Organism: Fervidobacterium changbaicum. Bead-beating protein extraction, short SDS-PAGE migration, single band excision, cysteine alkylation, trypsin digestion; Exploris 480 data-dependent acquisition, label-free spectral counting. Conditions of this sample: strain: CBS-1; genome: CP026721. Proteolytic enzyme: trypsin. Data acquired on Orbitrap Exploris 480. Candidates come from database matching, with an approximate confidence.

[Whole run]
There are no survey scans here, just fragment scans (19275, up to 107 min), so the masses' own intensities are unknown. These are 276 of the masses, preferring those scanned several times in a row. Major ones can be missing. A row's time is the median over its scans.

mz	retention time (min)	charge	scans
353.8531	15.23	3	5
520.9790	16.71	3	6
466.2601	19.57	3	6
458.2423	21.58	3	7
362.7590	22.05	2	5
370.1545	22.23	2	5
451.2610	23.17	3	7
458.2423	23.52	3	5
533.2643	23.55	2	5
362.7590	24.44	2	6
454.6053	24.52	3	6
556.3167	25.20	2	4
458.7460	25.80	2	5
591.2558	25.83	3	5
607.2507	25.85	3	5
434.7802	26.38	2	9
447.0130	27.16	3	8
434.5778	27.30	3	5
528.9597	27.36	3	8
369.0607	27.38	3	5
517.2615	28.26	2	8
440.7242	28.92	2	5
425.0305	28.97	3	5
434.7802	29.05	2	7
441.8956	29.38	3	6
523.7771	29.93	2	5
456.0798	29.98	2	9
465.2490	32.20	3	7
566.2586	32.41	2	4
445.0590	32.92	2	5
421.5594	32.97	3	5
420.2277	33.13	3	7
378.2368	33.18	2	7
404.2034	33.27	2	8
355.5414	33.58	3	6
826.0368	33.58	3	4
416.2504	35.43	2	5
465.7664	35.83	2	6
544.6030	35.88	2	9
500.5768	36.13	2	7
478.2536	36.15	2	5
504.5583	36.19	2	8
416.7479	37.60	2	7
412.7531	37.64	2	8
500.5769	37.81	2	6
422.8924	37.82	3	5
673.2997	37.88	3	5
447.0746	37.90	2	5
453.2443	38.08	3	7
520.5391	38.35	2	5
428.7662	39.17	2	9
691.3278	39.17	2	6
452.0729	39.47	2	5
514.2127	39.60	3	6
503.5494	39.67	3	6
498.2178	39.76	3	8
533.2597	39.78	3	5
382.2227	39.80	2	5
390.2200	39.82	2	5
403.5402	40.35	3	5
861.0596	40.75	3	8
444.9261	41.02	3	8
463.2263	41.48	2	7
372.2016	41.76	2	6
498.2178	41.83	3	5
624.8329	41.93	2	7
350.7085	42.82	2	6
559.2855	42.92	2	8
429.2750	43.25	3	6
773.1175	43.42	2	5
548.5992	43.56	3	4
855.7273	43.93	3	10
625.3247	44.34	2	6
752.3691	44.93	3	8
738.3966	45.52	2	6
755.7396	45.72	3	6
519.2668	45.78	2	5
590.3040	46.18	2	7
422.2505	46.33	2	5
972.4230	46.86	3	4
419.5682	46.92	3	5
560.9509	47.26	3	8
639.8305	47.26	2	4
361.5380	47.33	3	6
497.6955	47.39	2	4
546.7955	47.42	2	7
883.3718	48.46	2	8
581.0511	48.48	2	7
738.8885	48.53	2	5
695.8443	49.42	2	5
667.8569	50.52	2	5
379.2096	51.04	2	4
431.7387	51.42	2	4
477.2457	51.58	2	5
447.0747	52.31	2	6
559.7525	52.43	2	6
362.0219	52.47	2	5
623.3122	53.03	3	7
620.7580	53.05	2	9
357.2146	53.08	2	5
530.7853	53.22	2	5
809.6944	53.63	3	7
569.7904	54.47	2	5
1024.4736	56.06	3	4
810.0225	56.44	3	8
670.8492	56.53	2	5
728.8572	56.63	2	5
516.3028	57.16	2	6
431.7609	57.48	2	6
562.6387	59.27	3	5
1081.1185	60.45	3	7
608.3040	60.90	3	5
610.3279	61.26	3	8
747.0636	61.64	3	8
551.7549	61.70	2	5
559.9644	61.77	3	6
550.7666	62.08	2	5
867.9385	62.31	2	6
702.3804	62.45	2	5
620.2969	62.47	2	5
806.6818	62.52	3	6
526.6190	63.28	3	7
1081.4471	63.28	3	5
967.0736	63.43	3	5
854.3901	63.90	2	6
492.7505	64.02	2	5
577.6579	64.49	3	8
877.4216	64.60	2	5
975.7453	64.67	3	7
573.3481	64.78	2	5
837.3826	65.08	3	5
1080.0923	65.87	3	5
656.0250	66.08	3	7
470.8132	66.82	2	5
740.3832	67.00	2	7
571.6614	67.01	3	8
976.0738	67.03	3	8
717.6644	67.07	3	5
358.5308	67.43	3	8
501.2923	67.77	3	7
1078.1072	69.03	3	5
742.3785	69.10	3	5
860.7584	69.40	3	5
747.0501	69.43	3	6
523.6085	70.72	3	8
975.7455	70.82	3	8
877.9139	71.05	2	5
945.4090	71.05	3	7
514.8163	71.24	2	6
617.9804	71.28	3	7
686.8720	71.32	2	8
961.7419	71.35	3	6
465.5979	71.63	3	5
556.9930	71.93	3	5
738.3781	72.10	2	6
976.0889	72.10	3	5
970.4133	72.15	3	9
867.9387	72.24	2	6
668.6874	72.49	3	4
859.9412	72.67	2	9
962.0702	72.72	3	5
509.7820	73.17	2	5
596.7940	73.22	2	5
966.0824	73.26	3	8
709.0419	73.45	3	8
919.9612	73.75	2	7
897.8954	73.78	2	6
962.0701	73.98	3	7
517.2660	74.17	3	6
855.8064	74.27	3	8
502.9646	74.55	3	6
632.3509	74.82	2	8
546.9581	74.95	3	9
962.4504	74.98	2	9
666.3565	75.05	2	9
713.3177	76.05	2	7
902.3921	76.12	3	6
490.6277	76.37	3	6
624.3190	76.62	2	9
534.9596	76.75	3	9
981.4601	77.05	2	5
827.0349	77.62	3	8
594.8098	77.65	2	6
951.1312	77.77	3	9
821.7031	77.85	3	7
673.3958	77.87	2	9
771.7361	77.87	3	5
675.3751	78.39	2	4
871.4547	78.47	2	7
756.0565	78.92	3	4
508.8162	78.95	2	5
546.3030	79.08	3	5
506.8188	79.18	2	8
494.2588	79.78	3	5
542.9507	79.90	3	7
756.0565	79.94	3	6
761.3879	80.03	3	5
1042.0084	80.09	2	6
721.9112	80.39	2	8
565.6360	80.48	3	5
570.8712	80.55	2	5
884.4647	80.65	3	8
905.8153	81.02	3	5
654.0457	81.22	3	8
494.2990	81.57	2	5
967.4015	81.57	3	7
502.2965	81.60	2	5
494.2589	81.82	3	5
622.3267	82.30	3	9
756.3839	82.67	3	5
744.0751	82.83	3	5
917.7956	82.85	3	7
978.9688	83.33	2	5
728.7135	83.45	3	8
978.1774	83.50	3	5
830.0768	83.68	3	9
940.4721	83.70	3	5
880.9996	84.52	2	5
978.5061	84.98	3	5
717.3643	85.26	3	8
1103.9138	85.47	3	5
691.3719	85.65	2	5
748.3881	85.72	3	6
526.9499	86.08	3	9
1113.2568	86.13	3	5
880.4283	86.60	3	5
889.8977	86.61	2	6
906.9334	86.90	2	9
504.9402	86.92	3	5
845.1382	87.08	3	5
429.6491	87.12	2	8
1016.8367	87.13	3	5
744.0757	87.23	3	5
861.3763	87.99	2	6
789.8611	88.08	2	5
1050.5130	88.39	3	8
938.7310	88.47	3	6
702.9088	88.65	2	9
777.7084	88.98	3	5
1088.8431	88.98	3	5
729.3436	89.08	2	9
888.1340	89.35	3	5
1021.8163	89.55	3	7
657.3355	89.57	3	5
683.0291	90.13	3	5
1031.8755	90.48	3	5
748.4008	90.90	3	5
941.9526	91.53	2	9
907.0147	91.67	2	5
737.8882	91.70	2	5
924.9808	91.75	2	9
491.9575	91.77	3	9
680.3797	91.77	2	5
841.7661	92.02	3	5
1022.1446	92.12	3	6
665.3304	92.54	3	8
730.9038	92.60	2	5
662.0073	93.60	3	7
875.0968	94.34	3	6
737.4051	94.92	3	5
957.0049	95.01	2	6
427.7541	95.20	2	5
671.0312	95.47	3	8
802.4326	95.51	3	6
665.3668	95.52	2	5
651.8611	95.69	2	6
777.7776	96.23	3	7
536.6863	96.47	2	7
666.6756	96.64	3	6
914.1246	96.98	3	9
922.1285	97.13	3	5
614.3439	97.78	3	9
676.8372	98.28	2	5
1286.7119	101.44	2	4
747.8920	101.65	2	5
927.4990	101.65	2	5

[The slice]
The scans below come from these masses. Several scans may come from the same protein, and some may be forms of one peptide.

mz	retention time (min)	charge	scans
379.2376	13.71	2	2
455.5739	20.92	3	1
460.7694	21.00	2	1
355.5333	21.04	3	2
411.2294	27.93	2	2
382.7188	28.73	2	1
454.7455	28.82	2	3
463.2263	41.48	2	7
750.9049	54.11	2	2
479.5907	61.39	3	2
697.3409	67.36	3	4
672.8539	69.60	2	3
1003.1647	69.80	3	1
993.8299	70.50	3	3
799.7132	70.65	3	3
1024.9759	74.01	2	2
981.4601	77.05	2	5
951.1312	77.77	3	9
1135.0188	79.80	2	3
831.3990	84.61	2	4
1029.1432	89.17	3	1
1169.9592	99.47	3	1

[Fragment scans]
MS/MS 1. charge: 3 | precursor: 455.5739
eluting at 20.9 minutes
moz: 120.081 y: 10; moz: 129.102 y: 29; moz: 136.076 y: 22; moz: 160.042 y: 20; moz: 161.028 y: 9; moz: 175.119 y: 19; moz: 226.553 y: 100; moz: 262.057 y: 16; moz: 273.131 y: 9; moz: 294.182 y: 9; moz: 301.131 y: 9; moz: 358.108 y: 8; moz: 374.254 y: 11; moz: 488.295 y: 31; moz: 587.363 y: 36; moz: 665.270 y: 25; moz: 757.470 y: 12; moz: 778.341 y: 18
Assignments: y1 +R at 175.12, y3 +AK at 374.25, y4 +N at 488.30, y5 +V at 587.36, y5²⁺ at 294.18, y7 +GL at 757.47, b2 +HY at 301.13, b6 at 665.27, immonium Y at 136.08
Peptide call: HYSGYGLVNAKR
Conf.: 99%

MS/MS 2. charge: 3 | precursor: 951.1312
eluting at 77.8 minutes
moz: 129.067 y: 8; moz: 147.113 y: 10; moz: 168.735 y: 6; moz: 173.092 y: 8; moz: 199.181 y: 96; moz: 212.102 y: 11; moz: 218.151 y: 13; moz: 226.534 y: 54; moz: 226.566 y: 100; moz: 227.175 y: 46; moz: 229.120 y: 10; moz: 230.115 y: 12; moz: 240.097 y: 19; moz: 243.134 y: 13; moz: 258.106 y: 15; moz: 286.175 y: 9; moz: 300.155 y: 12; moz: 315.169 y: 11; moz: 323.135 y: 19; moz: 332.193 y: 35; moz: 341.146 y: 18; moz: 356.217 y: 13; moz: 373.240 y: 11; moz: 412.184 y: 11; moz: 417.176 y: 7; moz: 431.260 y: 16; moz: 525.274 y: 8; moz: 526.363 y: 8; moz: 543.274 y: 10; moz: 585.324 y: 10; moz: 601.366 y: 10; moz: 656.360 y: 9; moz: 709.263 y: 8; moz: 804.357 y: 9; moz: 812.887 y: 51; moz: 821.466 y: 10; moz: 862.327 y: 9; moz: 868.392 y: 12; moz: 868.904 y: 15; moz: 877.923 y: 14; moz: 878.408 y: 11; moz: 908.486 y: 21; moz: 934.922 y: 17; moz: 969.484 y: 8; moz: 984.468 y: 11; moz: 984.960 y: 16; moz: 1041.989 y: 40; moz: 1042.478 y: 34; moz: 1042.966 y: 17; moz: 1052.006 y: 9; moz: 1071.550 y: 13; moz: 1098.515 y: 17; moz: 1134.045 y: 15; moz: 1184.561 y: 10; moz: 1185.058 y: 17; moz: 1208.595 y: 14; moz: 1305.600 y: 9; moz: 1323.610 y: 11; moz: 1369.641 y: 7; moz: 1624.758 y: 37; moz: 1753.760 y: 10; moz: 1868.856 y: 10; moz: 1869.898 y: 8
Assignments: y1 +K at 147.11, y2 +A at 218.15, y3 +N at 332.19, y4 +V at 431.26, y6 +GL at 601.37, y8 +GY at 821.47, y9 +S at 908.49, y10 +Y at 1071.55, y11 +H at 1208.60, y12 +D at 1323.61, y15 +PGF at 1624.76, y15²⁺ at 812.89, y17 +DE at 1868.86, y17²⁺ at 934.92, y18²⁺ +V at 984.47, y19²⁺ +D at 1041.99, y20²⁺ +I at 1098.52, y21²⁺ +A at 1134.05, y22²⁺ +T at 1184.56, y25²⁺ +IEQ at 1369.64, b2 +LI at 227.18, b3 +E at 356.22, b5 +QT at 585.32, b6 +A at 656.36, y3-NH3 at 315.17, y12-H2O at 1305.60, y16-H2O²⁺ at 868.39, y16-NH3²⁺ at 868.90, a2 at 199.18, int TA at 173.09, int QT-H2O at 212.10, int ID at 229.12, int QT at 230.12, int EQ-H2O at 240.10, int IE at 243.13, int EQ at 258.11, int TAI at 286.18, int AID at 300.16, int PGFD at 417.18, y22²⁺ M+1 at 1185.06
Peptide call: LIEQTAIDVDEPGFDHYSGYGLVNAK
Conf.: 99%

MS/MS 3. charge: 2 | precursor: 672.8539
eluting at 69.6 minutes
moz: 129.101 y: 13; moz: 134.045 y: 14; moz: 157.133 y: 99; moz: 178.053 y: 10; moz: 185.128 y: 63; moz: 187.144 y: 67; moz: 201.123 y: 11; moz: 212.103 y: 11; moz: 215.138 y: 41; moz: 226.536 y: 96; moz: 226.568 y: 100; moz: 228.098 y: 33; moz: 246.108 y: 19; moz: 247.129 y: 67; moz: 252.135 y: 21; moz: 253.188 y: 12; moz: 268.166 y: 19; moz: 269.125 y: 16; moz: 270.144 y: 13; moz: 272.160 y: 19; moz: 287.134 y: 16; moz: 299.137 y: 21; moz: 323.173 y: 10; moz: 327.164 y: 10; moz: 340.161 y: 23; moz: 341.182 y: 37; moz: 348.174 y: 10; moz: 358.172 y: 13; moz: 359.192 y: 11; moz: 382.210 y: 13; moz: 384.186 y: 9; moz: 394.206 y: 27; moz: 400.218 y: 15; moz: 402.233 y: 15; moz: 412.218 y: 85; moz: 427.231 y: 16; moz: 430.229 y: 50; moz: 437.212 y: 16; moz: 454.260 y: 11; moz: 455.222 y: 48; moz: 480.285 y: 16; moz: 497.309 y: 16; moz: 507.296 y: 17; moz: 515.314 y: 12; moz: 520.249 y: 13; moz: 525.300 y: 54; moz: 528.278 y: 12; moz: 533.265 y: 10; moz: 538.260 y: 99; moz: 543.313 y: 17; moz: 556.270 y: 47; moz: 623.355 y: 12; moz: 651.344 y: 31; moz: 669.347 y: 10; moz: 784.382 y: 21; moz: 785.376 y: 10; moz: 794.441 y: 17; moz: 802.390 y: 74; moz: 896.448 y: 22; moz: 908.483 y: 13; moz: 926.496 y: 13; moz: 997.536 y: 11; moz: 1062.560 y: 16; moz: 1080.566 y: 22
Assignments: y1 +D at 134.05, y2 +L at 247.13, y3 +T at 348.17, y6 +GGA at 533.27, y9 +PTA at 802.39, b2 +AL at 185.13, b3 +S at 272.16, b5 +GT at 430.23, b6 +L at 543.31, b11 at 926.50, b12 +A at 997.54, y9-H2O at 784.38, b5-H2O at 412.22, b6-H2O at 525.30, b9-H2O at 794.44, b11-H2O at 908.48, b13-H2O at 1080.57, a2 at 157.13, a5 at 402.23, int SGT-H2O at 228.10, int SGT at 246.11, int PTA-H2O at 252.14, int PTA at 270.14, int TAGG at 287.13, int PTAG at 327.16, int LSGT at 359.19, int PTAGG at 384.19, int PTAGGA at 455.22
Peptide call: ALSGTLPTAGGATLD
Conf.: 99%

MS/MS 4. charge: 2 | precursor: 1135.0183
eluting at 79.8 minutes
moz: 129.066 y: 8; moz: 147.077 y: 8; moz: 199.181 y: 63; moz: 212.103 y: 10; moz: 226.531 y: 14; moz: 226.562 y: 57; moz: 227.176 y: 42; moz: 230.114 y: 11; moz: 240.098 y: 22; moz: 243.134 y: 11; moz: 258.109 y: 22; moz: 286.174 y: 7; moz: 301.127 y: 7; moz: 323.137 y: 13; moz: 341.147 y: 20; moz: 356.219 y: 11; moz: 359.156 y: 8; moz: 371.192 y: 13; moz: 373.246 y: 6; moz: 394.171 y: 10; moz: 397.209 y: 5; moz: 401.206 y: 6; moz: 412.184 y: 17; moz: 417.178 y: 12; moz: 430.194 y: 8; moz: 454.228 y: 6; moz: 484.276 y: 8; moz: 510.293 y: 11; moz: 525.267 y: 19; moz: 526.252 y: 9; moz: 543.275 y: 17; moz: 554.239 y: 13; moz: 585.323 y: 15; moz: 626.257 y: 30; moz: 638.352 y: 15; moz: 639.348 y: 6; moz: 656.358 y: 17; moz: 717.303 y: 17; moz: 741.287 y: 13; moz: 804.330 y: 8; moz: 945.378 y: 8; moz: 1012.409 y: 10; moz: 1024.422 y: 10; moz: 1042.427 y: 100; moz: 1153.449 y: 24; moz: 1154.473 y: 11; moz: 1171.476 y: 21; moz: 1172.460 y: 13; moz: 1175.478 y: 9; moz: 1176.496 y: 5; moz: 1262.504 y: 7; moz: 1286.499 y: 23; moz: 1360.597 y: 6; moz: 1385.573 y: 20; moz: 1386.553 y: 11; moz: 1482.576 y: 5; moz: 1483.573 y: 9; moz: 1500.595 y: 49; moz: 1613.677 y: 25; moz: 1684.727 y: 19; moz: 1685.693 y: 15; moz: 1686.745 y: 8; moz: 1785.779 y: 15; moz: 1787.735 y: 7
Relative to scan 2, this peptide measures about 582.35 Da lighter. The peaks in common include scan 2's b2, b3, b5 and b6. Moved by the same mass: that scan's y11 to 626.26 (y5 here), y15 to 1042.43 (y9 here), y17 to 1286.50 (y11 here).
Assignments: y5 at 626.26, y6 +D at 741.29, y8 +GF at 945.38, y9 +P at 1042.43, y10 +E at 1171.48, y11 +D at 1286.50, y12 +V at 1385.57, y13 +D at 1500.60, y14 +I at 1613.68, y15 +A at 1684.73, y16 +T at 1785.78, b2 +LI at 227.18, b3 +E at 356.22, b4 +Q at 484.28, b5 +T at 585.32, b6 +A at 656.36, y9-H2O at 1024.42, y10-H2O at 1153.45, y13-H2O at 1482.58, b6-H2O at 638.35, a2 at 199.18, int QT-H2O at 212.10, int QT at 230.11, int EQ-H2O at 240.10, int IE at 243.13, int EQ at 258.11, int TAI at 286.17, int EQT-H2O at 341.15, int EQT at 359.16, int IEQ at 371.19, int TAID at 401.21, int PGFD at 417.18, int EQTA at 430.19, int PGFDH at 554.24, int PGFDHY at 717.30, y13-H2O M+1 at 1483.57
Peptide call: LIEQTAIDVDEPGFDHYSGY
Conf.: 99%

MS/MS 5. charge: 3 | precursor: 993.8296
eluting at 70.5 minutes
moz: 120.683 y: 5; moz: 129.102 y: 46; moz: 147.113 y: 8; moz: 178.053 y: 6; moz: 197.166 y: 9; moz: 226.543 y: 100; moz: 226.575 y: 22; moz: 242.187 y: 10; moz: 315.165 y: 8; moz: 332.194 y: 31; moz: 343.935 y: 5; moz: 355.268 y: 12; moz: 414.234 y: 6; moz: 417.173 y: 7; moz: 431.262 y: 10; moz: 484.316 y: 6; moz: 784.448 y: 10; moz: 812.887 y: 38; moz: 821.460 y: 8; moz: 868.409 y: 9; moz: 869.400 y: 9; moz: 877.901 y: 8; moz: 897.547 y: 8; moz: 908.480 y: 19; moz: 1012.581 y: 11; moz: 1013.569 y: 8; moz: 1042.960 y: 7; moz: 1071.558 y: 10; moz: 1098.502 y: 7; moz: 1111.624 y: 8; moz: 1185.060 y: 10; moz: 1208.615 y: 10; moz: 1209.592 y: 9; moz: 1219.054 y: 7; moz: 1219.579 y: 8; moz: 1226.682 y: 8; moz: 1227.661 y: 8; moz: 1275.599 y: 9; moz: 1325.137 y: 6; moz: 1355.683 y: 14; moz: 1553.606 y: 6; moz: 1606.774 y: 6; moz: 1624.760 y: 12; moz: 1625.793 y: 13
Relative to scan 2, this peptide measures about 128.10 Da heavier. Shared peaks include scan 2's y4, y8, y9, y10, y11, y15, y15²⁺ and y20²⁺. Shifted by that mass: scan 2's b2 to 355.27 (b3 here), b3 to 484.32 (b4 here), b6 to 784.45 (b7 here).
Assignments: y1 +K at 147.11, y3 +NA at 332.19, y4 +V at 431.26, y8 at 821.46, y9 +S at 908.48, y10 +Y at 1071.56, y11 +H at 1208.62, y15 at 1624.76, y15²⁺ at 812.89, y20²⁺ at 1098.50, b2 +KL at 242.19, b3 +I at 355.27, b4 +E at 484.32, b7 +QTA at 784.45, b8 +I at 897.55, b9 +D at 1012.58, b10 +V at 1111.62, b11 +D at 1226.68, b12 +E at 1355.68, y1-H2O at 129.10, y3-NH3 at 315.17, y4-NH3 at 414.23, y15-H2O at 1606.77, y16-H2O²⁺ at 868.41
Peptide call: KLIEQTAIDVDEPGFDHYSGYGLVNAK
Conf.: 99%

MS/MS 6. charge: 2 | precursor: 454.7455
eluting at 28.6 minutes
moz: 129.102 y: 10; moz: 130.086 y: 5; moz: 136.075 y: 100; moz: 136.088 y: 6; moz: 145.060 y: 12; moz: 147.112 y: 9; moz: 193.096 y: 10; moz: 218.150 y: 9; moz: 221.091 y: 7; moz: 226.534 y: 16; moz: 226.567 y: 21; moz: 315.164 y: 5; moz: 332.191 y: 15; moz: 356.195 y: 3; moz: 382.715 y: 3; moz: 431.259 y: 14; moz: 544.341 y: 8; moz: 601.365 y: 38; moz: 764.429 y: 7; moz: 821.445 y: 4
Against scan 2, this peptide measures about 1942.90 Da lighter. The peaks in common include that scan's y1, y2, y3, y4 and y6.
Assignments: y1 +K at 147.11, y2 +A at 218.15, y3 +N at 332.19, y4 +V at 431.26, y5 +L at 544.34, y6 +G at 601.37, y7 +Y at 764.43, y7²⁺ at 382.72, y8 +G at 821.45, b2 +SG at 145.06, y1-H2O at 129.10, y1-NH3 at 130.09, y3-NH3 at 315.16, int GY-CO at 193.10, int GY at 221.09, immonium Y at 136.08
Peptide call: SGYGLVNAK
Conf.: 99%

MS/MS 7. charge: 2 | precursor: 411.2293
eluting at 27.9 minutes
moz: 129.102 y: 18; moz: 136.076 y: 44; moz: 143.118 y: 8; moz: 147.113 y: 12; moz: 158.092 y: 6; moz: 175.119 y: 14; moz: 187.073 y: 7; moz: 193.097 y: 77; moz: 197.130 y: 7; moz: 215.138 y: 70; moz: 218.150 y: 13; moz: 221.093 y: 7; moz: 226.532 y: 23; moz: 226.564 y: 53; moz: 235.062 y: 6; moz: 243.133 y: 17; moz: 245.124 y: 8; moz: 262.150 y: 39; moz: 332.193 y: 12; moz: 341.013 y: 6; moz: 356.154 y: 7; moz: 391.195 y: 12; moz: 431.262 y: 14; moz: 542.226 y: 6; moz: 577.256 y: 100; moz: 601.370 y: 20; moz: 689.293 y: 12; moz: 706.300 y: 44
Against scan 6, the neutral mass is about 87.03 Da lighter. The peaks in common include scan 6's y1, y2, y3, y4 and y6.
Assignments: y1 +K at 147.11, y2 +A at 218.15, y3 +N at 332.19, y4 +V at 431.26, y6 +GL at 601.37, b2 +GY at 221.09, b4 +GL at 391.20, y1-H2O at 129.10, a2 at 193.10, immonium Y at 136.08
Peptide call: GYGLVNAK
Conf.: 99%

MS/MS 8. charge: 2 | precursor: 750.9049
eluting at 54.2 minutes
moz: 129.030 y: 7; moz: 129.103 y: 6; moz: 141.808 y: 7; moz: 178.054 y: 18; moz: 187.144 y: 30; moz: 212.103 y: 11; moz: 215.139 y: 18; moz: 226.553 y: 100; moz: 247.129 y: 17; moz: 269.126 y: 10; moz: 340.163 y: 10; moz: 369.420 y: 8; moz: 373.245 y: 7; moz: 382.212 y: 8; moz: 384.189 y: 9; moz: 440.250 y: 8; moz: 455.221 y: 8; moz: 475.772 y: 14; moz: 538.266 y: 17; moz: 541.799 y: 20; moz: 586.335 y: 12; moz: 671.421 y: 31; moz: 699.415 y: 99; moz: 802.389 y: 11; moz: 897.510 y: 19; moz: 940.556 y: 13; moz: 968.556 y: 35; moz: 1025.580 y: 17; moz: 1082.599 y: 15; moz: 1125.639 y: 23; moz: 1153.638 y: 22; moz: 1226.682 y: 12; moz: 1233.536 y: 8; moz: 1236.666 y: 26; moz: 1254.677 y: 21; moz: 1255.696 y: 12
Relative to scan 3, the neutral mass is about 156.10 Da heavier. Shared peaks include scan 3's y2 and y9. Shifted by that mass: scan 3's b5 to 586.34 (b6 here), b6 to 699.42 (b7 here), b11 to 1082.60 (b12 here), b12 to 1153.64 (b13 here).
Assignments: y2 +LD at 247.13, y9 at 802.39, b6 at 586.34, b7 +L at 699.42, b9 +PT at 897.51, b10 +A at 968.56, b11 +G at 1025.58, b12 +G at 1082.60, b12²⁺ at 541.80, b13 +A at 1153.64, b14 +T at 1254.68, b9-H2O²⁺ at 440.25, b10-H2O²⁺ at 475.77, b14-H2O at 1236.67, a7 at 671.42, a10 at 940.56, a13 at 1125.64, a14 at 1226.68, int TL-CO at 187.14, int TL at 215.14, int PTAGG at 384.19
Peptide call: RALSGTLPTAGGATLD
Conf.: 99%

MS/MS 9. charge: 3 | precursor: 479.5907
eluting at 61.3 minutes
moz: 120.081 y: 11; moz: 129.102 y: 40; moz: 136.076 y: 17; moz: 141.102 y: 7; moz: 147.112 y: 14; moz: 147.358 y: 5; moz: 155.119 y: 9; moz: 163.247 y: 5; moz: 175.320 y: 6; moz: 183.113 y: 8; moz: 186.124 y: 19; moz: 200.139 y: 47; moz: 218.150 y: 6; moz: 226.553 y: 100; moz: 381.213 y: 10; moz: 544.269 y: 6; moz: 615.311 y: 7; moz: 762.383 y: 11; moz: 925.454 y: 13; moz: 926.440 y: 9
Assignments: y1 +K at 147.11, y2 +A at 218.15, y3 +Y at 381.21, y4 +Y at 544.27, y5 +A at 615.31, y6 +F at 762.38, y7 +Y at 925.45, y1-H2O at 129.10, a2 at 200.14, int GK at 186.12, immonium F at 120.08, immonium Y at 136.08
Peptide call: NIVGKYFAYYAK
Conf.: 99%

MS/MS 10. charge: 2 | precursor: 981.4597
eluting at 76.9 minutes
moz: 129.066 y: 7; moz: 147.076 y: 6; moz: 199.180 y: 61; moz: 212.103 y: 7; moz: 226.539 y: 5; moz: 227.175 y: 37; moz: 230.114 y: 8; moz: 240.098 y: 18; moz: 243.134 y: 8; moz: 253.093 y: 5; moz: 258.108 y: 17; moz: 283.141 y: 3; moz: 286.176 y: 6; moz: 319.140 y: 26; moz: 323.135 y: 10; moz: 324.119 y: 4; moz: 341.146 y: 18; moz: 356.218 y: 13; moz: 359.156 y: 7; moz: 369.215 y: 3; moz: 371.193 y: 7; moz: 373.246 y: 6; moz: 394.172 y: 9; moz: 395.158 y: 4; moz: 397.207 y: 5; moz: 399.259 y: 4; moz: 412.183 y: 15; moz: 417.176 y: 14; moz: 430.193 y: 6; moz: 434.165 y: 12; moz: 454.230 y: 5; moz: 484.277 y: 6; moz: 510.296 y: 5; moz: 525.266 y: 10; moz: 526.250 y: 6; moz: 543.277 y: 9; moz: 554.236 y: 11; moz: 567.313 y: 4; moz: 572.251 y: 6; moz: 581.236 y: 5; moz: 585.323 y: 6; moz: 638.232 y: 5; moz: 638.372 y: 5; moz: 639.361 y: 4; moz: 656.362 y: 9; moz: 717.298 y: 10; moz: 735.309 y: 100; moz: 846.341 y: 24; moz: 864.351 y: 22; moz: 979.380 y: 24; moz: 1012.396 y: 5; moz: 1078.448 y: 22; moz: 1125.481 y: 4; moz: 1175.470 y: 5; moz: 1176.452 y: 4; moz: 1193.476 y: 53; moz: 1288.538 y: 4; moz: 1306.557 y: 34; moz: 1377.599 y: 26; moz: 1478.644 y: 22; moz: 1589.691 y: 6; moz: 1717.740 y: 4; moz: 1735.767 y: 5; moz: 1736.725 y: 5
Against scan 4, the neutral mass is about 307.12 Da lighter. Recurring here: that scan's b2, b3, b4, b5 and b6. Shifted by that mass: scan 4's y5 to 319.14 (y2 here), y6 to 434.17 (y3 here), y9 to 735.31 (y6 here), y10 to 864.35 (y7 here), y11 to 979.38 (y8 here).
Assignments: y2 +HY at 319.14, y3 +D at 434.17, y4 +F at 581.24, y6 +PG at 735.31, y7 +E at 864.35, y8 +D at 979.38, y9 +V at 1078.45, y10 +D at 1193.48, y11 +I at 1306.56, y12 +A at 1377.60, y13 +T at 1478.64, b2 +LI at 227.18, b3 +E at 356.22, b4 +Q at 484.28, b5 +T at 585.32, b6 +A at 656.36, y6-H2O at 717.30, y7-H2O at 846.34, y10-H2O at 1175.47, y11-H2O at 1288.54, y15-H2O at 1717.74, b5-H2O at 567.31, a2 at 199.18, int QT-H2O at 212.10, int QT at 230.11, int EQ-H2O at 240.10, int IE at 243.13, int DH at 253.09, int EQ at 258.11, int TAI at 286.18, int EQT-H2O at 341.15, int EQT at 359.16, int IEQ at 371.19, int PGFD at 417.18, int EQTA at 430.19, int PGFDH at 554.24
Peptide call: LIEQTAIDVDEPGFDHY
Conf.: 99%

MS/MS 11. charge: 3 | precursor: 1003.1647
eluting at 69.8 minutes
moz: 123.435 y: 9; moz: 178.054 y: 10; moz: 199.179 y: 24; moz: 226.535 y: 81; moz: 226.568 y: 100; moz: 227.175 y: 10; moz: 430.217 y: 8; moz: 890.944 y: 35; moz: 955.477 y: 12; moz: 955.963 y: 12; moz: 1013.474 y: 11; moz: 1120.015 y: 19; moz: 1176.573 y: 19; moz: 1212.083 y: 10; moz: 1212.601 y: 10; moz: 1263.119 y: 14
Against scan 2, the neutral mass is about 156.10 Da heavier. Recurring here: scan 2's b2. Moved by the same mass, divided by the ion's charge: that scan's y15²⁺ to 890.94 (y16²⁺ here), y19²⁺ to 1120.02 (y20²⁺ here), y20²⁺ to 1176.57 (y21²⁺ here), y21²⁺ to 1212.08 (y22²⁺ here).
Assignments: y16²⁺ at 890.94, y17²⁺ +E at 955.48, y20²⁺ +DVD at 1120.02, y21²⁺ +I at 1176.57, y22²⁺ +A at 1212.08, b2 +LI at 227.18, a2 at 199.18
Peptide call: LIEQTAIDVDEPGFDHYSGYGLVNAKR
Conf.: 60%
Other possibilities: another sequence or form (40%)

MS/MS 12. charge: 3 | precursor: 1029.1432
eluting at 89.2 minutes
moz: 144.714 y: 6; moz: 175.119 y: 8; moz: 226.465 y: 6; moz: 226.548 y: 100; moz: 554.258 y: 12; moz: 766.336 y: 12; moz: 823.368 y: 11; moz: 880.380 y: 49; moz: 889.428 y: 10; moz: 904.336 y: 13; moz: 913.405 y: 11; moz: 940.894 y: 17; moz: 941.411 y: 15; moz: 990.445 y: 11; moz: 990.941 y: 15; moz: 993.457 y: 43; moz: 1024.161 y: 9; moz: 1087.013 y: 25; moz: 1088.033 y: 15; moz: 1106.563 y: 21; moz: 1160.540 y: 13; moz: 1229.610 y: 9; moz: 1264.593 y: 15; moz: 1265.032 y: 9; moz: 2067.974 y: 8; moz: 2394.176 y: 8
Assignments: y1 +R at 175.12, y4 +SYE at 554.26, y7 +GPD at 823.37, y8 +G at 880.38, y9 +I at 993.46, y10 +I at 1106.56, y20²⁺ at 1087.01, y23²⁺ +AHF at 1264.59, b8 at 766.34, b9 +F at 913.41, b18²⁺ at 940.89, b19²⁺ +V at 990.45, b23²⁺ at 1160.54, b19²⁺ M+1 at 990.94
Peptide call: TDANGVAHFPAIDAGEYEVIIGGPDSYER with a sodium ion in place of a proton (+21.982 Da); the site is not settled
Conf.: 40%
Other possibilities: another sequence or form (60%)

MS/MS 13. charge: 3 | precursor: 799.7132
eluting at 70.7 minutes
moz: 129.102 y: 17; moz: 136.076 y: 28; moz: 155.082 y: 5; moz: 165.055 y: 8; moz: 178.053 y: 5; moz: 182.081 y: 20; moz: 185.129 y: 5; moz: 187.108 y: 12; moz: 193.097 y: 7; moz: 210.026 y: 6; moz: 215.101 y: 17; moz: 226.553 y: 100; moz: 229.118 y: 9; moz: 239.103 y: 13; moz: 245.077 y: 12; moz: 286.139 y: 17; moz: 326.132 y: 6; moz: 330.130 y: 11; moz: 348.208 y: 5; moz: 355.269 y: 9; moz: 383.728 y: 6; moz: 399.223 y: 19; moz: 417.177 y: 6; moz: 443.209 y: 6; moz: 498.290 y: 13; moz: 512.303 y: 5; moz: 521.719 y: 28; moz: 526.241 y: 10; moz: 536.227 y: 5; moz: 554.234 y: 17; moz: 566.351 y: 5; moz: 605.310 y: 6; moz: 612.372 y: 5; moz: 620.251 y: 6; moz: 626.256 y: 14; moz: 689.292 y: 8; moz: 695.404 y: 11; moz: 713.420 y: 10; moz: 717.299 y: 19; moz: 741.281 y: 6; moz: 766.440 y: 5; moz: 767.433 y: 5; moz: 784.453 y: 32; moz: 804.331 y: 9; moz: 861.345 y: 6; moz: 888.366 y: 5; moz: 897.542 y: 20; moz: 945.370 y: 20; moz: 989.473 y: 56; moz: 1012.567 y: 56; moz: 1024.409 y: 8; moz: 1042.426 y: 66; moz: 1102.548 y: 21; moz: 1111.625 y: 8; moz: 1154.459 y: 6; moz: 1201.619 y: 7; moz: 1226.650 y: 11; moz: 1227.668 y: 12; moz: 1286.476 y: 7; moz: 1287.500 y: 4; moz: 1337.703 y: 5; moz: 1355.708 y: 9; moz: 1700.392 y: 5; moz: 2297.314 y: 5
Relative to scan 4, the neutral mass is about 128.10 Da heavier. The peaks in common include scan 4's y5, y6, y8, y9 and y11. Shifted by that mass: scan 4's b2 to 355.27 (b3 here), b4 to 612.37 (b5 here), b5 to 713.42 (b6 here), b6 to 784.45 (b7 here).
Assignments: y1 +Y at 182.08, y2 +G at 239.10, y3 +S at 326.13, y5 +HY at 626.26, y6 +D at 741.28, y7 +F at 888.37, y8 +G at 945.37, y9 +P at 1042.43, y9²⁺ at 521.72, y11 +DE at 1286.48, b3 +KLI at 355.27, b5 +EQ at 612.37, b6 +T at 713.42, b7 +A at 784.45, b8 +I at 897.54, b9 +D at 1012.57, b10 +V at 1111.63, b11 +D at 1226.65, b12 +E at 1355.71, y9-H2O at 1024.41, b6-H2O at 695.40, b6-H2O²⁺ at 348.21, b7-H2O at 766.44, b7-NH3 at 767.43, b7-H2O²⁺ at 383.73, b11-NH3²⁺ at 605.31, b12-H2O at 1337.70, int PG at 155.08, int AI at 185.13, int DV-CO at 187.11, int DV at 215.10, int ID at 229.12, int DE at 245.08, int DVD at 330.13, int AIDV at 399.22, int PGFD at 417.18, int PGFDH at 554.23, int PGFDHY at 717.30, immonium Y at 136.08
Peptide call: KLIEQTAIDVDEPGFDHYSGY
Conf.: 99%

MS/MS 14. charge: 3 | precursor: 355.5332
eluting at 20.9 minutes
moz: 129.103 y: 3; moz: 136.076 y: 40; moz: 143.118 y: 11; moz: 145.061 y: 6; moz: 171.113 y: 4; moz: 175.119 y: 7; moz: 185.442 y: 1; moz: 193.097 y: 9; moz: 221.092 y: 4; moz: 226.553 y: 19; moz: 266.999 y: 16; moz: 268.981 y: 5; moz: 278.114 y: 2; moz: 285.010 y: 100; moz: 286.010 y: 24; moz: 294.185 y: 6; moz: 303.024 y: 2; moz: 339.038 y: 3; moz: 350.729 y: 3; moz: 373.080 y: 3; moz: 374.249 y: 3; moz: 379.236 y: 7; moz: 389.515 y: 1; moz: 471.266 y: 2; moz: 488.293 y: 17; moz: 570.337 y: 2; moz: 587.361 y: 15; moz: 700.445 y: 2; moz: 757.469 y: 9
Relative to scan 6, this peptide measures about 156.10 Da heavier. Shared peaks include that scan's b2. Shifted by that mass: that scan's y2 to 374.25 (y3 here), y3 to 488.29 (y4 here), y4 to 587.36 (y5 here), y5 to 700.45 (y6 here), y6 to 757.47 (y7 here).
Assignments: y1 +R at 175.12, y3 +AK at 374.25, y4 +N at 488.29, y5 +V at 587.36, y5²⁺ at 294.19, y6 +L at 700.45, y6²⁺ at 350.73, y7 +G at 757.47, y7²⁺ at 379.24, b2 +SG at 145.06, y4-NH3 at 471.27, y5-NH3 at 570.34, int GYG at 278.11, immonium Y at 136.08
Peptide call: SGYGLVNAKR
Conf.: 99%

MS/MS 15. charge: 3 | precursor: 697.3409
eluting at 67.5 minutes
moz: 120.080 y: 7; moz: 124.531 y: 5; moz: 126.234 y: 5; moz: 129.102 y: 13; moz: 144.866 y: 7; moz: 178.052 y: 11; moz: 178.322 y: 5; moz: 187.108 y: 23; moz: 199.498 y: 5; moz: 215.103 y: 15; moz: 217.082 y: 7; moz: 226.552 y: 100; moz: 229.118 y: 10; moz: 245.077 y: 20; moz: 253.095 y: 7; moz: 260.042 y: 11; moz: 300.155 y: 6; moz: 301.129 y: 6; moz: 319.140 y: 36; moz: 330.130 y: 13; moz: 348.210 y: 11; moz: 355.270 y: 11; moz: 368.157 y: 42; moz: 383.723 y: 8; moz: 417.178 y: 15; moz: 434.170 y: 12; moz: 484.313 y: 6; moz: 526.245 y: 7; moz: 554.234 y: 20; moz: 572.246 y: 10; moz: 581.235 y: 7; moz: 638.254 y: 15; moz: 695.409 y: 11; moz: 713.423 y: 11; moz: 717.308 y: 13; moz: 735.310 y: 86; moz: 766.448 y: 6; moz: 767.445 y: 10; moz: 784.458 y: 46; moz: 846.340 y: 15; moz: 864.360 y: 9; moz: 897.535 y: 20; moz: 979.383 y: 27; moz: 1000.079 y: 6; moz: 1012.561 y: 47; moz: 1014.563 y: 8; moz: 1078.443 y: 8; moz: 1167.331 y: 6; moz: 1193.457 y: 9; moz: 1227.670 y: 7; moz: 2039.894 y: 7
Compared with scan 10, the neutral mass is about 128.10 Da heavier. Shared peaks include that scan's y2, y3, y4, y6, y7, y8, y9 and y10. Shifted by that mass: scan 10's b2 to 355.27 (b3 here), b3 to 484.31 (b4 here), b5 to 713.42 (b6 here), b6 to 784.46 (b7 here).
Assignments: y2 +HY at 319.14, y3 +D at 434.17, y4 +F at 581.24, y5 +G at 638.25, y6 +P at 735.31, y6²⁺ at 368.16, y7 +E at 864.36, y8 +D at 979.38, y9 +V at 1078.44, y10 +D at 1193.46, b3 +KLI at 355.27, b4 +E at 484.31, b6 +QT at 713.42, b7 +A at 784.46, b8 +I at 897.54, b9 +D at 1012.56, y2-H2O at 301.13, y6-H2O at 717.31, y7-H2O at 846.34, b6-H2O at 695.41, b6-H2O²⁺ at 348.21, b7-H2O at 766.45, b7-H2O²⁺ at 383.72, int DV-CO at 187.11, int DV at 215.10, int DE-CO at 217.08, int ID at 229.12, int DE at 245.08, int DH at 253.10, int AID at 300.16, int DVD at 330.13, int PGFD at 417.18, int PGFDH at 554.23, immonium F at 120.08
Peptide call: KLIEQTAIDVDEPGFDHY
Conf.: 99%

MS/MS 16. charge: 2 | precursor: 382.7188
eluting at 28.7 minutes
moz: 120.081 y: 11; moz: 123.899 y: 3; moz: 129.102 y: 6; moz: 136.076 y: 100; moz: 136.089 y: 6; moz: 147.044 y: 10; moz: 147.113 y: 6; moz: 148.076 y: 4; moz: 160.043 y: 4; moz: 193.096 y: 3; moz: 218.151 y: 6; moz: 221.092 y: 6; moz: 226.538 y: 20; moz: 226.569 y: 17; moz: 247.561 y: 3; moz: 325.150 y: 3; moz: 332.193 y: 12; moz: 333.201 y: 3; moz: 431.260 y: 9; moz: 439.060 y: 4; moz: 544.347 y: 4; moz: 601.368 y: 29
Compared with scan 7, the neutral mass is about 57.02 Da lighter. Recurring here: that scan's y1, y2, y3, y4 and y6.
Assignments: y1 +K at 147.11, y2 +A at 218.15, y3 +N at 332.19, y4 +V at 431.26, y5 +L at 544.35, y6 +G at 601.37, b2 +YG at 221.09, y1-H2O at 129.10, a2 at 193.10, immonium Y at 136.08
Peptide call: YGLVNAK
Conf.: 99%

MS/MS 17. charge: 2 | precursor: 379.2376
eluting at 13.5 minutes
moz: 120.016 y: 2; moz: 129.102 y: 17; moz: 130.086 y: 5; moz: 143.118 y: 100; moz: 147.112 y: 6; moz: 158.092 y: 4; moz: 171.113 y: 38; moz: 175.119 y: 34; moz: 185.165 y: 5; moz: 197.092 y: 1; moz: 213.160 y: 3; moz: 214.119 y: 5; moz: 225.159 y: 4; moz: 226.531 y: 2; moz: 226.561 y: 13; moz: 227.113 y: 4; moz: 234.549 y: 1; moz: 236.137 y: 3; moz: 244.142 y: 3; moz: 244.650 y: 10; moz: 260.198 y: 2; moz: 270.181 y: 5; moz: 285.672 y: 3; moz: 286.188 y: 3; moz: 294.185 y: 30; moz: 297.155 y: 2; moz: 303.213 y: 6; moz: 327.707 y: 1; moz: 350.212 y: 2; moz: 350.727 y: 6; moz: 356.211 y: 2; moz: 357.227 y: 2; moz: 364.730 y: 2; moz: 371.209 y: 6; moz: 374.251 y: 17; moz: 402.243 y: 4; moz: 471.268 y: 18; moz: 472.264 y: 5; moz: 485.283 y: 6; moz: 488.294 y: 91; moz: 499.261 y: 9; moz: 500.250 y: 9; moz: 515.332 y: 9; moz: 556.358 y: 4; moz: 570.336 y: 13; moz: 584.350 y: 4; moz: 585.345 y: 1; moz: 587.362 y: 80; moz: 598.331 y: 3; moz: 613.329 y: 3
Compared with scan 14, this peptide measures about 307.12 Da lighter. The peaks in common include that scan's y1, y3, y4, y5, y5²⁺ and y6²⁺.
Assignments: y1 +R at 175.12, y2 +K at 303.21, y3 +A at 374.25, y4 +N at 488.29, y4²⁺ at 244.65, y5 +V at 587.36, y5²⁺ at 294.19, y6²⁺ +L at 350.73, b2 +GL at 171.11, b3 +V at 270.18, y1-NH3 at 158.09, y2-NH3 at 286.19, y3-NH3 at 357.23, y4-NH3 at 471.27, y4-NH3²⁺ at 236.14, y5-NH3 at 570.34, y5-NH3²⁺ at 285.67, a2 at 143.12, int LV-CO at 185.17, int LV at 213.16, int VN at 214.12
Peptide call: GLVNAKR
Conf.: 99%

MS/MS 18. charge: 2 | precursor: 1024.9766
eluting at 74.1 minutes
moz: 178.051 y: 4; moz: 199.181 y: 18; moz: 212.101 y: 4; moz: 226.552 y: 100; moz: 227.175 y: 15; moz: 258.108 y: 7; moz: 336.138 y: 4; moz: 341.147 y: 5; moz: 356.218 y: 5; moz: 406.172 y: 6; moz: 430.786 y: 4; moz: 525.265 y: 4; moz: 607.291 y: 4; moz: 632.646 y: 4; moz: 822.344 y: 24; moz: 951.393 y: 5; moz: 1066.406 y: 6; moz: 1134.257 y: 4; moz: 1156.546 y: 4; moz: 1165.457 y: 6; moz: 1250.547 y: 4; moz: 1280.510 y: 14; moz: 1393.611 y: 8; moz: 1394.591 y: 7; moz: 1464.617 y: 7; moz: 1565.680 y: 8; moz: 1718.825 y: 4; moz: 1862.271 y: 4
Against scan 10, the neutral mass is about 87.03 Da heavier. The peaks in common include that scan's b2 and b3. Shifted by that mass: scan 10's y2 to 406.17 (y3 here), y6 to 822.34 (y7 here), y7 to 951.39 (y8 here), y8 to 1066.41 (y9 here), y10 to 1280.51 (y11 here).
Assignments: y3 +HYS at 406.17, y7 at 822.34, y8 +E at 951.39, y9 +D at 1066.41, y11 +DV at 1280.51, y12 +I at 1393.61, y13 +A at 1464.62, y14 +T at 1565.68, b2 +LI at 227.18, b3 +E at 356.22, a2 at 199.18, int EQ at 258.11
Peptide call: LIEQTAIDVDEPGFDHYS
Conf.: 99%

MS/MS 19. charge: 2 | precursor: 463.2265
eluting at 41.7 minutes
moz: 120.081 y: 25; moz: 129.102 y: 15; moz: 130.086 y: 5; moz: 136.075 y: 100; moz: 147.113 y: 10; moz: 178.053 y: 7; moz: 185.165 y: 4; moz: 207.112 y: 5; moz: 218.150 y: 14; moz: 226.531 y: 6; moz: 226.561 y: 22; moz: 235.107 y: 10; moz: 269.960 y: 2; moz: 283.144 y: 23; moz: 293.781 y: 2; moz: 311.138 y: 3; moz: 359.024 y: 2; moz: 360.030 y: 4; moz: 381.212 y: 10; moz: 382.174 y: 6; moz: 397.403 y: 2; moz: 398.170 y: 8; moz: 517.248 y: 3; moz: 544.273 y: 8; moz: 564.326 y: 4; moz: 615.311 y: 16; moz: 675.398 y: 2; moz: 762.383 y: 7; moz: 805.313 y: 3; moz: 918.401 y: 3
Compared with scan 9, the neutral mass is about 511.31 Da lighter. The peaks in common include scan 9's y1, y2, y3, y4, y5 and y6.
Assignments: y1 +K at 147.11, y2 +A at 218.15, y3 +Y at 381.21, y4 +Y at 544.27, y5 +A at 615.31, y6 +F at 762.38, b2 +YF at 311.14, b3 +A at 382.17, y1-H2O at 129.10, y1-NH3 at 130.09, a2 at 283.14, int AY-CO at 207.11, int AY at 235.11, int AYY at 398.17, immonium F at 120.08, immonium Y at 136.08
Peptide call: YFAYYAK
Conf.: 99%

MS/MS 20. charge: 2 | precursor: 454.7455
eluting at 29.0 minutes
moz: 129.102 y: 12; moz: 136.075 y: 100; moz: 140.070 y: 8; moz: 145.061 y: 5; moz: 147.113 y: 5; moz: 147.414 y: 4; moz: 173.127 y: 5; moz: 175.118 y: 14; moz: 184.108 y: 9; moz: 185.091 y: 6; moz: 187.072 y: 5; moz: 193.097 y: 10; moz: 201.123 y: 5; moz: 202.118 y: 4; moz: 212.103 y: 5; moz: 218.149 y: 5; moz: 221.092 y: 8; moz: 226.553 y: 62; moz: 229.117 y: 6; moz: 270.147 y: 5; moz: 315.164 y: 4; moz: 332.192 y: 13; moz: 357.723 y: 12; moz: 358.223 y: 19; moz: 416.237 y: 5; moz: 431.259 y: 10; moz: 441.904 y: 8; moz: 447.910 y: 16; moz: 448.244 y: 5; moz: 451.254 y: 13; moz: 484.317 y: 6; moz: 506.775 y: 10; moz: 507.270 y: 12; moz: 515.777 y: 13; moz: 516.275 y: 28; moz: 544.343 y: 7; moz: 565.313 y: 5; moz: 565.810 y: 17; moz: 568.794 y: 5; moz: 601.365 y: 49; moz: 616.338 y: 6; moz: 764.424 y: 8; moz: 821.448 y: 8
The same precursor as scan 6 and at about the same time. Recurring here: that scan's y1, y2, y3, y4, y5, y6, y7 and y8.
Assignments: y1 +K at 147.11, y2 +A at 218.15, y3 +N at 332.19, y4 +V at 431.26, y5 +L at 544.34, y6 +G at 601.37, y7 +Y at 764.42, y8 +G at 821.45, b2 +SG at 145.06, y1-H2O at 129.10, y2-NH3 at 201.12, y3-NH3 at 315.16, immonium Y at 136.08
Peptide call: SGYGLVNAK
Conf.: 99%

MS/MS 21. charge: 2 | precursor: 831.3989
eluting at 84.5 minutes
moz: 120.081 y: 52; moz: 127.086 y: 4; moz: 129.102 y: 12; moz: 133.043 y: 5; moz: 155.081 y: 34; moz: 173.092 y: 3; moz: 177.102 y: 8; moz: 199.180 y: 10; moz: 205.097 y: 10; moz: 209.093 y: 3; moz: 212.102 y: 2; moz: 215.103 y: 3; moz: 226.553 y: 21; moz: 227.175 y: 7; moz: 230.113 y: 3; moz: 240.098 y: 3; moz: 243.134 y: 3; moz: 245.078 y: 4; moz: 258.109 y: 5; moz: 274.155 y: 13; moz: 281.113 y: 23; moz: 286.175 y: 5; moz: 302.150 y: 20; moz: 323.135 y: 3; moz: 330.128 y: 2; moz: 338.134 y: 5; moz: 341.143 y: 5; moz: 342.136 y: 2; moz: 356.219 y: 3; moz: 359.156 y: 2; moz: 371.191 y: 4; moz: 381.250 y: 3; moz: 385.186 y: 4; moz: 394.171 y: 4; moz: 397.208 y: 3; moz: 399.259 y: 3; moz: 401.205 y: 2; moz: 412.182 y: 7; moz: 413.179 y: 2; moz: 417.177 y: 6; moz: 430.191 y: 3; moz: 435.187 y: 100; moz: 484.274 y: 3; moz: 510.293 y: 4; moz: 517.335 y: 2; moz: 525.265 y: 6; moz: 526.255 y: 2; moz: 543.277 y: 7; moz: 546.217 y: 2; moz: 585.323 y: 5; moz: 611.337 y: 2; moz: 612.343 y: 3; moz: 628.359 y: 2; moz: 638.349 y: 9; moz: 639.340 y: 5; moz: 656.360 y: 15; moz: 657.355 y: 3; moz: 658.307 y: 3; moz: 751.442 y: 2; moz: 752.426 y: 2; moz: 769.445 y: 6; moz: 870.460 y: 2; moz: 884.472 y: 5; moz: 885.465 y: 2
Compared with scan 10, this peptide measures about 300.12 Da lighter. The peaks in common include that scan's b2, b3, b4, b5 and b6. Shifted by that mass: that scan's y4 to 281.11 (y2 here), y6 to 435.19 (y4 here).
Assignments: y2 +FD at 281.11, y3 +G at 338.13, y4 +P at 435.19, b2 +LI at 227.18, b3 +E at 356.22, b4 +Q at 484.27, b5 +T at 585.32, b6 +A at 656.36, b7 +I at 769.45, b8 +D at 884.47, y4-H2O at 417.18, y5-H2O at 546.22, b6-H2O at 638.35, b6-NH3 at 639.34, b7-NH3 at 752.43, a2 at 199.18, int PG-CO at 127.09, int PG at 155.08, int TA at 173.09, int GF-CO at 177.10, int GF at 205.10, int QT-H2O at 212.10, int DV at 215.10, int QT at 230.11, int EQ-H2O at 240.10, int IE at 243.13, int DE at 245.08, int EQ at 258.11, int TAI at 286.18, int PGF at 302.15, int DVD at 330.13, int EQT-H2O at 341.14, int EQT at 359.16, int IEQ at 371.19, int TAID at 401.21, int EQTA at 430.19, immonium F at 120.08
Peptide call: LIEQTAIDVDEPGFD
Conf.: 99%

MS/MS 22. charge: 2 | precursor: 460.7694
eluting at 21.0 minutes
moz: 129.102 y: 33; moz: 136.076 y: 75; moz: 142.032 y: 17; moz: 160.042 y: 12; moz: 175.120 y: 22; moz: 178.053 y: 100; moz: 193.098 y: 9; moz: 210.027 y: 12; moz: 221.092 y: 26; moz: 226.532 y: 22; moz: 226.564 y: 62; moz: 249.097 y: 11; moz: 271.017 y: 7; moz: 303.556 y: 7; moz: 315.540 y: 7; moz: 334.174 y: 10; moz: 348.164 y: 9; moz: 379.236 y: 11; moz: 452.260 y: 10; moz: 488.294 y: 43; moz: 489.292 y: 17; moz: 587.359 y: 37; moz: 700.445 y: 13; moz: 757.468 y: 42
Relative to scan 14, this peptide measures about 144.05 Da lighter. The peaks in common include scan 14's y1, y4, y5, y6, y7 and y7²⁺.
Assignments: y1 +R at 175.12, y4 +NAK at 488.29, y5 +V at 587.36, y6 +L at 700.45, y7 +G at 757.47, y7²⁺ at 379.24, b2 +YG at 221.09, b3 +L at 334.17, a2 at 193.10, parent-NH3²⁺ at 452.26, immonium Y at 136.08
Peptide call: YGLVNAKR
Conf.: 99%

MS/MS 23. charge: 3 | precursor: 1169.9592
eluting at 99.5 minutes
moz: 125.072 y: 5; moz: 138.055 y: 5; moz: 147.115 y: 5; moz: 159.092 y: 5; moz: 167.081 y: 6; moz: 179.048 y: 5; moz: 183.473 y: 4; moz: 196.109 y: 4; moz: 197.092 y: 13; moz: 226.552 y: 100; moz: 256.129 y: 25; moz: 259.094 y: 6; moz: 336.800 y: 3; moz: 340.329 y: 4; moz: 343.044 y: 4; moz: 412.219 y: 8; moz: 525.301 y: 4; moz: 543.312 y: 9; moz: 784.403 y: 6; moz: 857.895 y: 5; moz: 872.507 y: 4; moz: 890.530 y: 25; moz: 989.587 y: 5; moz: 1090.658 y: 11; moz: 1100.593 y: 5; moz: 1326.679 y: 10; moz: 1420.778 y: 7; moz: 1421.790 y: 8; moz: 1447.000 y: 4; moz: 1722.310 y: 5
Assignments: y1 +K at 147.12, y8 at 890.53, y9 +V at 989.59, y10 +T at 1090.66, y13 +GSW at 1420.78, b6 at 543.31, b15 at 1326.68, y8-H2O at 872.51, b5-H2O at 412.22, b6-H2O at 525.30, b16-H2O at 1421.79, immonium W at 159.09
Peptide call: ALSGTLPTAGGATLDIVVTDAYGSWTVPSVFVTLK
Conf.: 60%
Other possibilities: another sequence or form (40%)

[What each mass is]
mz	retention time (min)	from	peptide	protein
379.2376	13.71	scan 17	GLVNAKR	Peptidase S8 (A0ABX5QRB4)
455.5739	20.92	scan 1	HYSGYGLVNAKR	Peptidase S8 (A0ABX5QRB4)
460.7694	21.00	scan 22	YGLVNAKR	Peptidase S8 (A0ABX5QRB4)
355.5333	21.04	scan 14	SGYGLVNAKR	Peptidase S8 (A0ABX5QRB4)
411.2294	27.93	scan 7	GYGLVNAK	Peptidase S8 (A0ABX5QRB4)
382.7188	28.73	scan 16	YGLVNAK	Peptidase S8 (A0ABX5QRB4)
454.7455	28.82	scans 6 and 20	SGYGLVNAK	Peptidase S8 (A0ABX5QRB4)
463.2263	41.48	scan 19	YFAYYAK	Peptidase S8 (A0ABX5QRB4)
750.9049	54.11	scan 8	RALSGTLPTAGGATLD	Peptidase S8 (A0ABX5QRB4)
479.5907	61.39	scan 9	NIVGKYFAYYAK	Peptidase S8 (A0ABX5QRB4)
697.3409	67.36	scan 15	KLIEQTAIDVDEPGFDHY	Peptidase S8 (A0ABX5QRB4)
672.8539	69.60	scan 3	ALSGTLPTAGGATLD	Peptidase S8 (A0ABX5QRB4)
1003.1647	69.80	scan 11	LIEQTAIDVDEPGFDHYSGYGLVNAKR (uncertain)	Peptidase S8 (A0ABX5QRB4), if the peptide is right
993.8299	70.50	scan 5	KLIEQTAIDVDEPGFDHYSGYGLVNAK	Peptidase S8 (A0ABX5QRB4)
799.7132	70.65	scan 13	KLIEQTAIDVDEPGFDHYSGY	Peptidase S8 (A0ABX5QRB4)
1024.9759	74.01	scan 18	LIEQTAIDVDEPGFDHYS	Peptidase S8 (A0ABX5QRB4)
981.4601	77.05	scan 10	LIEQTAIDVDEPGFDHY	Peptidase S8 (A0ABX5QRB4)
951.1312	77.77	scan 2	LIEQTAIDVDEPGFDHYSGYGLVNAK	Peptidase S8 (A0ABX5QRB4)
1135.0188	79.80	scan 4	LIEQTAIDVDEPGFDHYSGY	Peptidase S8 (A0ABX5QRB4)
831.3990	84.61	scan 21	LIEQTAIDVDEPGFD	Peptidase S8 (A0ABX5QRB4)
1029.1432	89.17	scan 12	TDANGVAHFPAIDAGEYEVIIGGPDSYER plus a sodium ion in place of a proton (+21.982 Da), site not determined (only a guess)	Peptidase S8 (A0ABX5QRB4), if the peptide is right
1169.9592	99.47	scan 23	ALSGTLPTAGGATLDIVVTDAYGSWTVPSVFVTLK (uncertain)	Peptidase S8 (A0ABX5QRB4), if the peptide is right

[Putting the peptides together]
- Scans 1, 2, 3, 4, 5, 6, 7, 8, 9, 10, 13, 14, 15, 16, 17, 18, 19, 20, 21 and 22: 19 peptides of Peptidase S8 (CBS1_04240, A0ABX5QRB4). These scans cover residues 430-472 and 494-505 of its 686 residues. Scans 11, 12 and 23 may belong here too.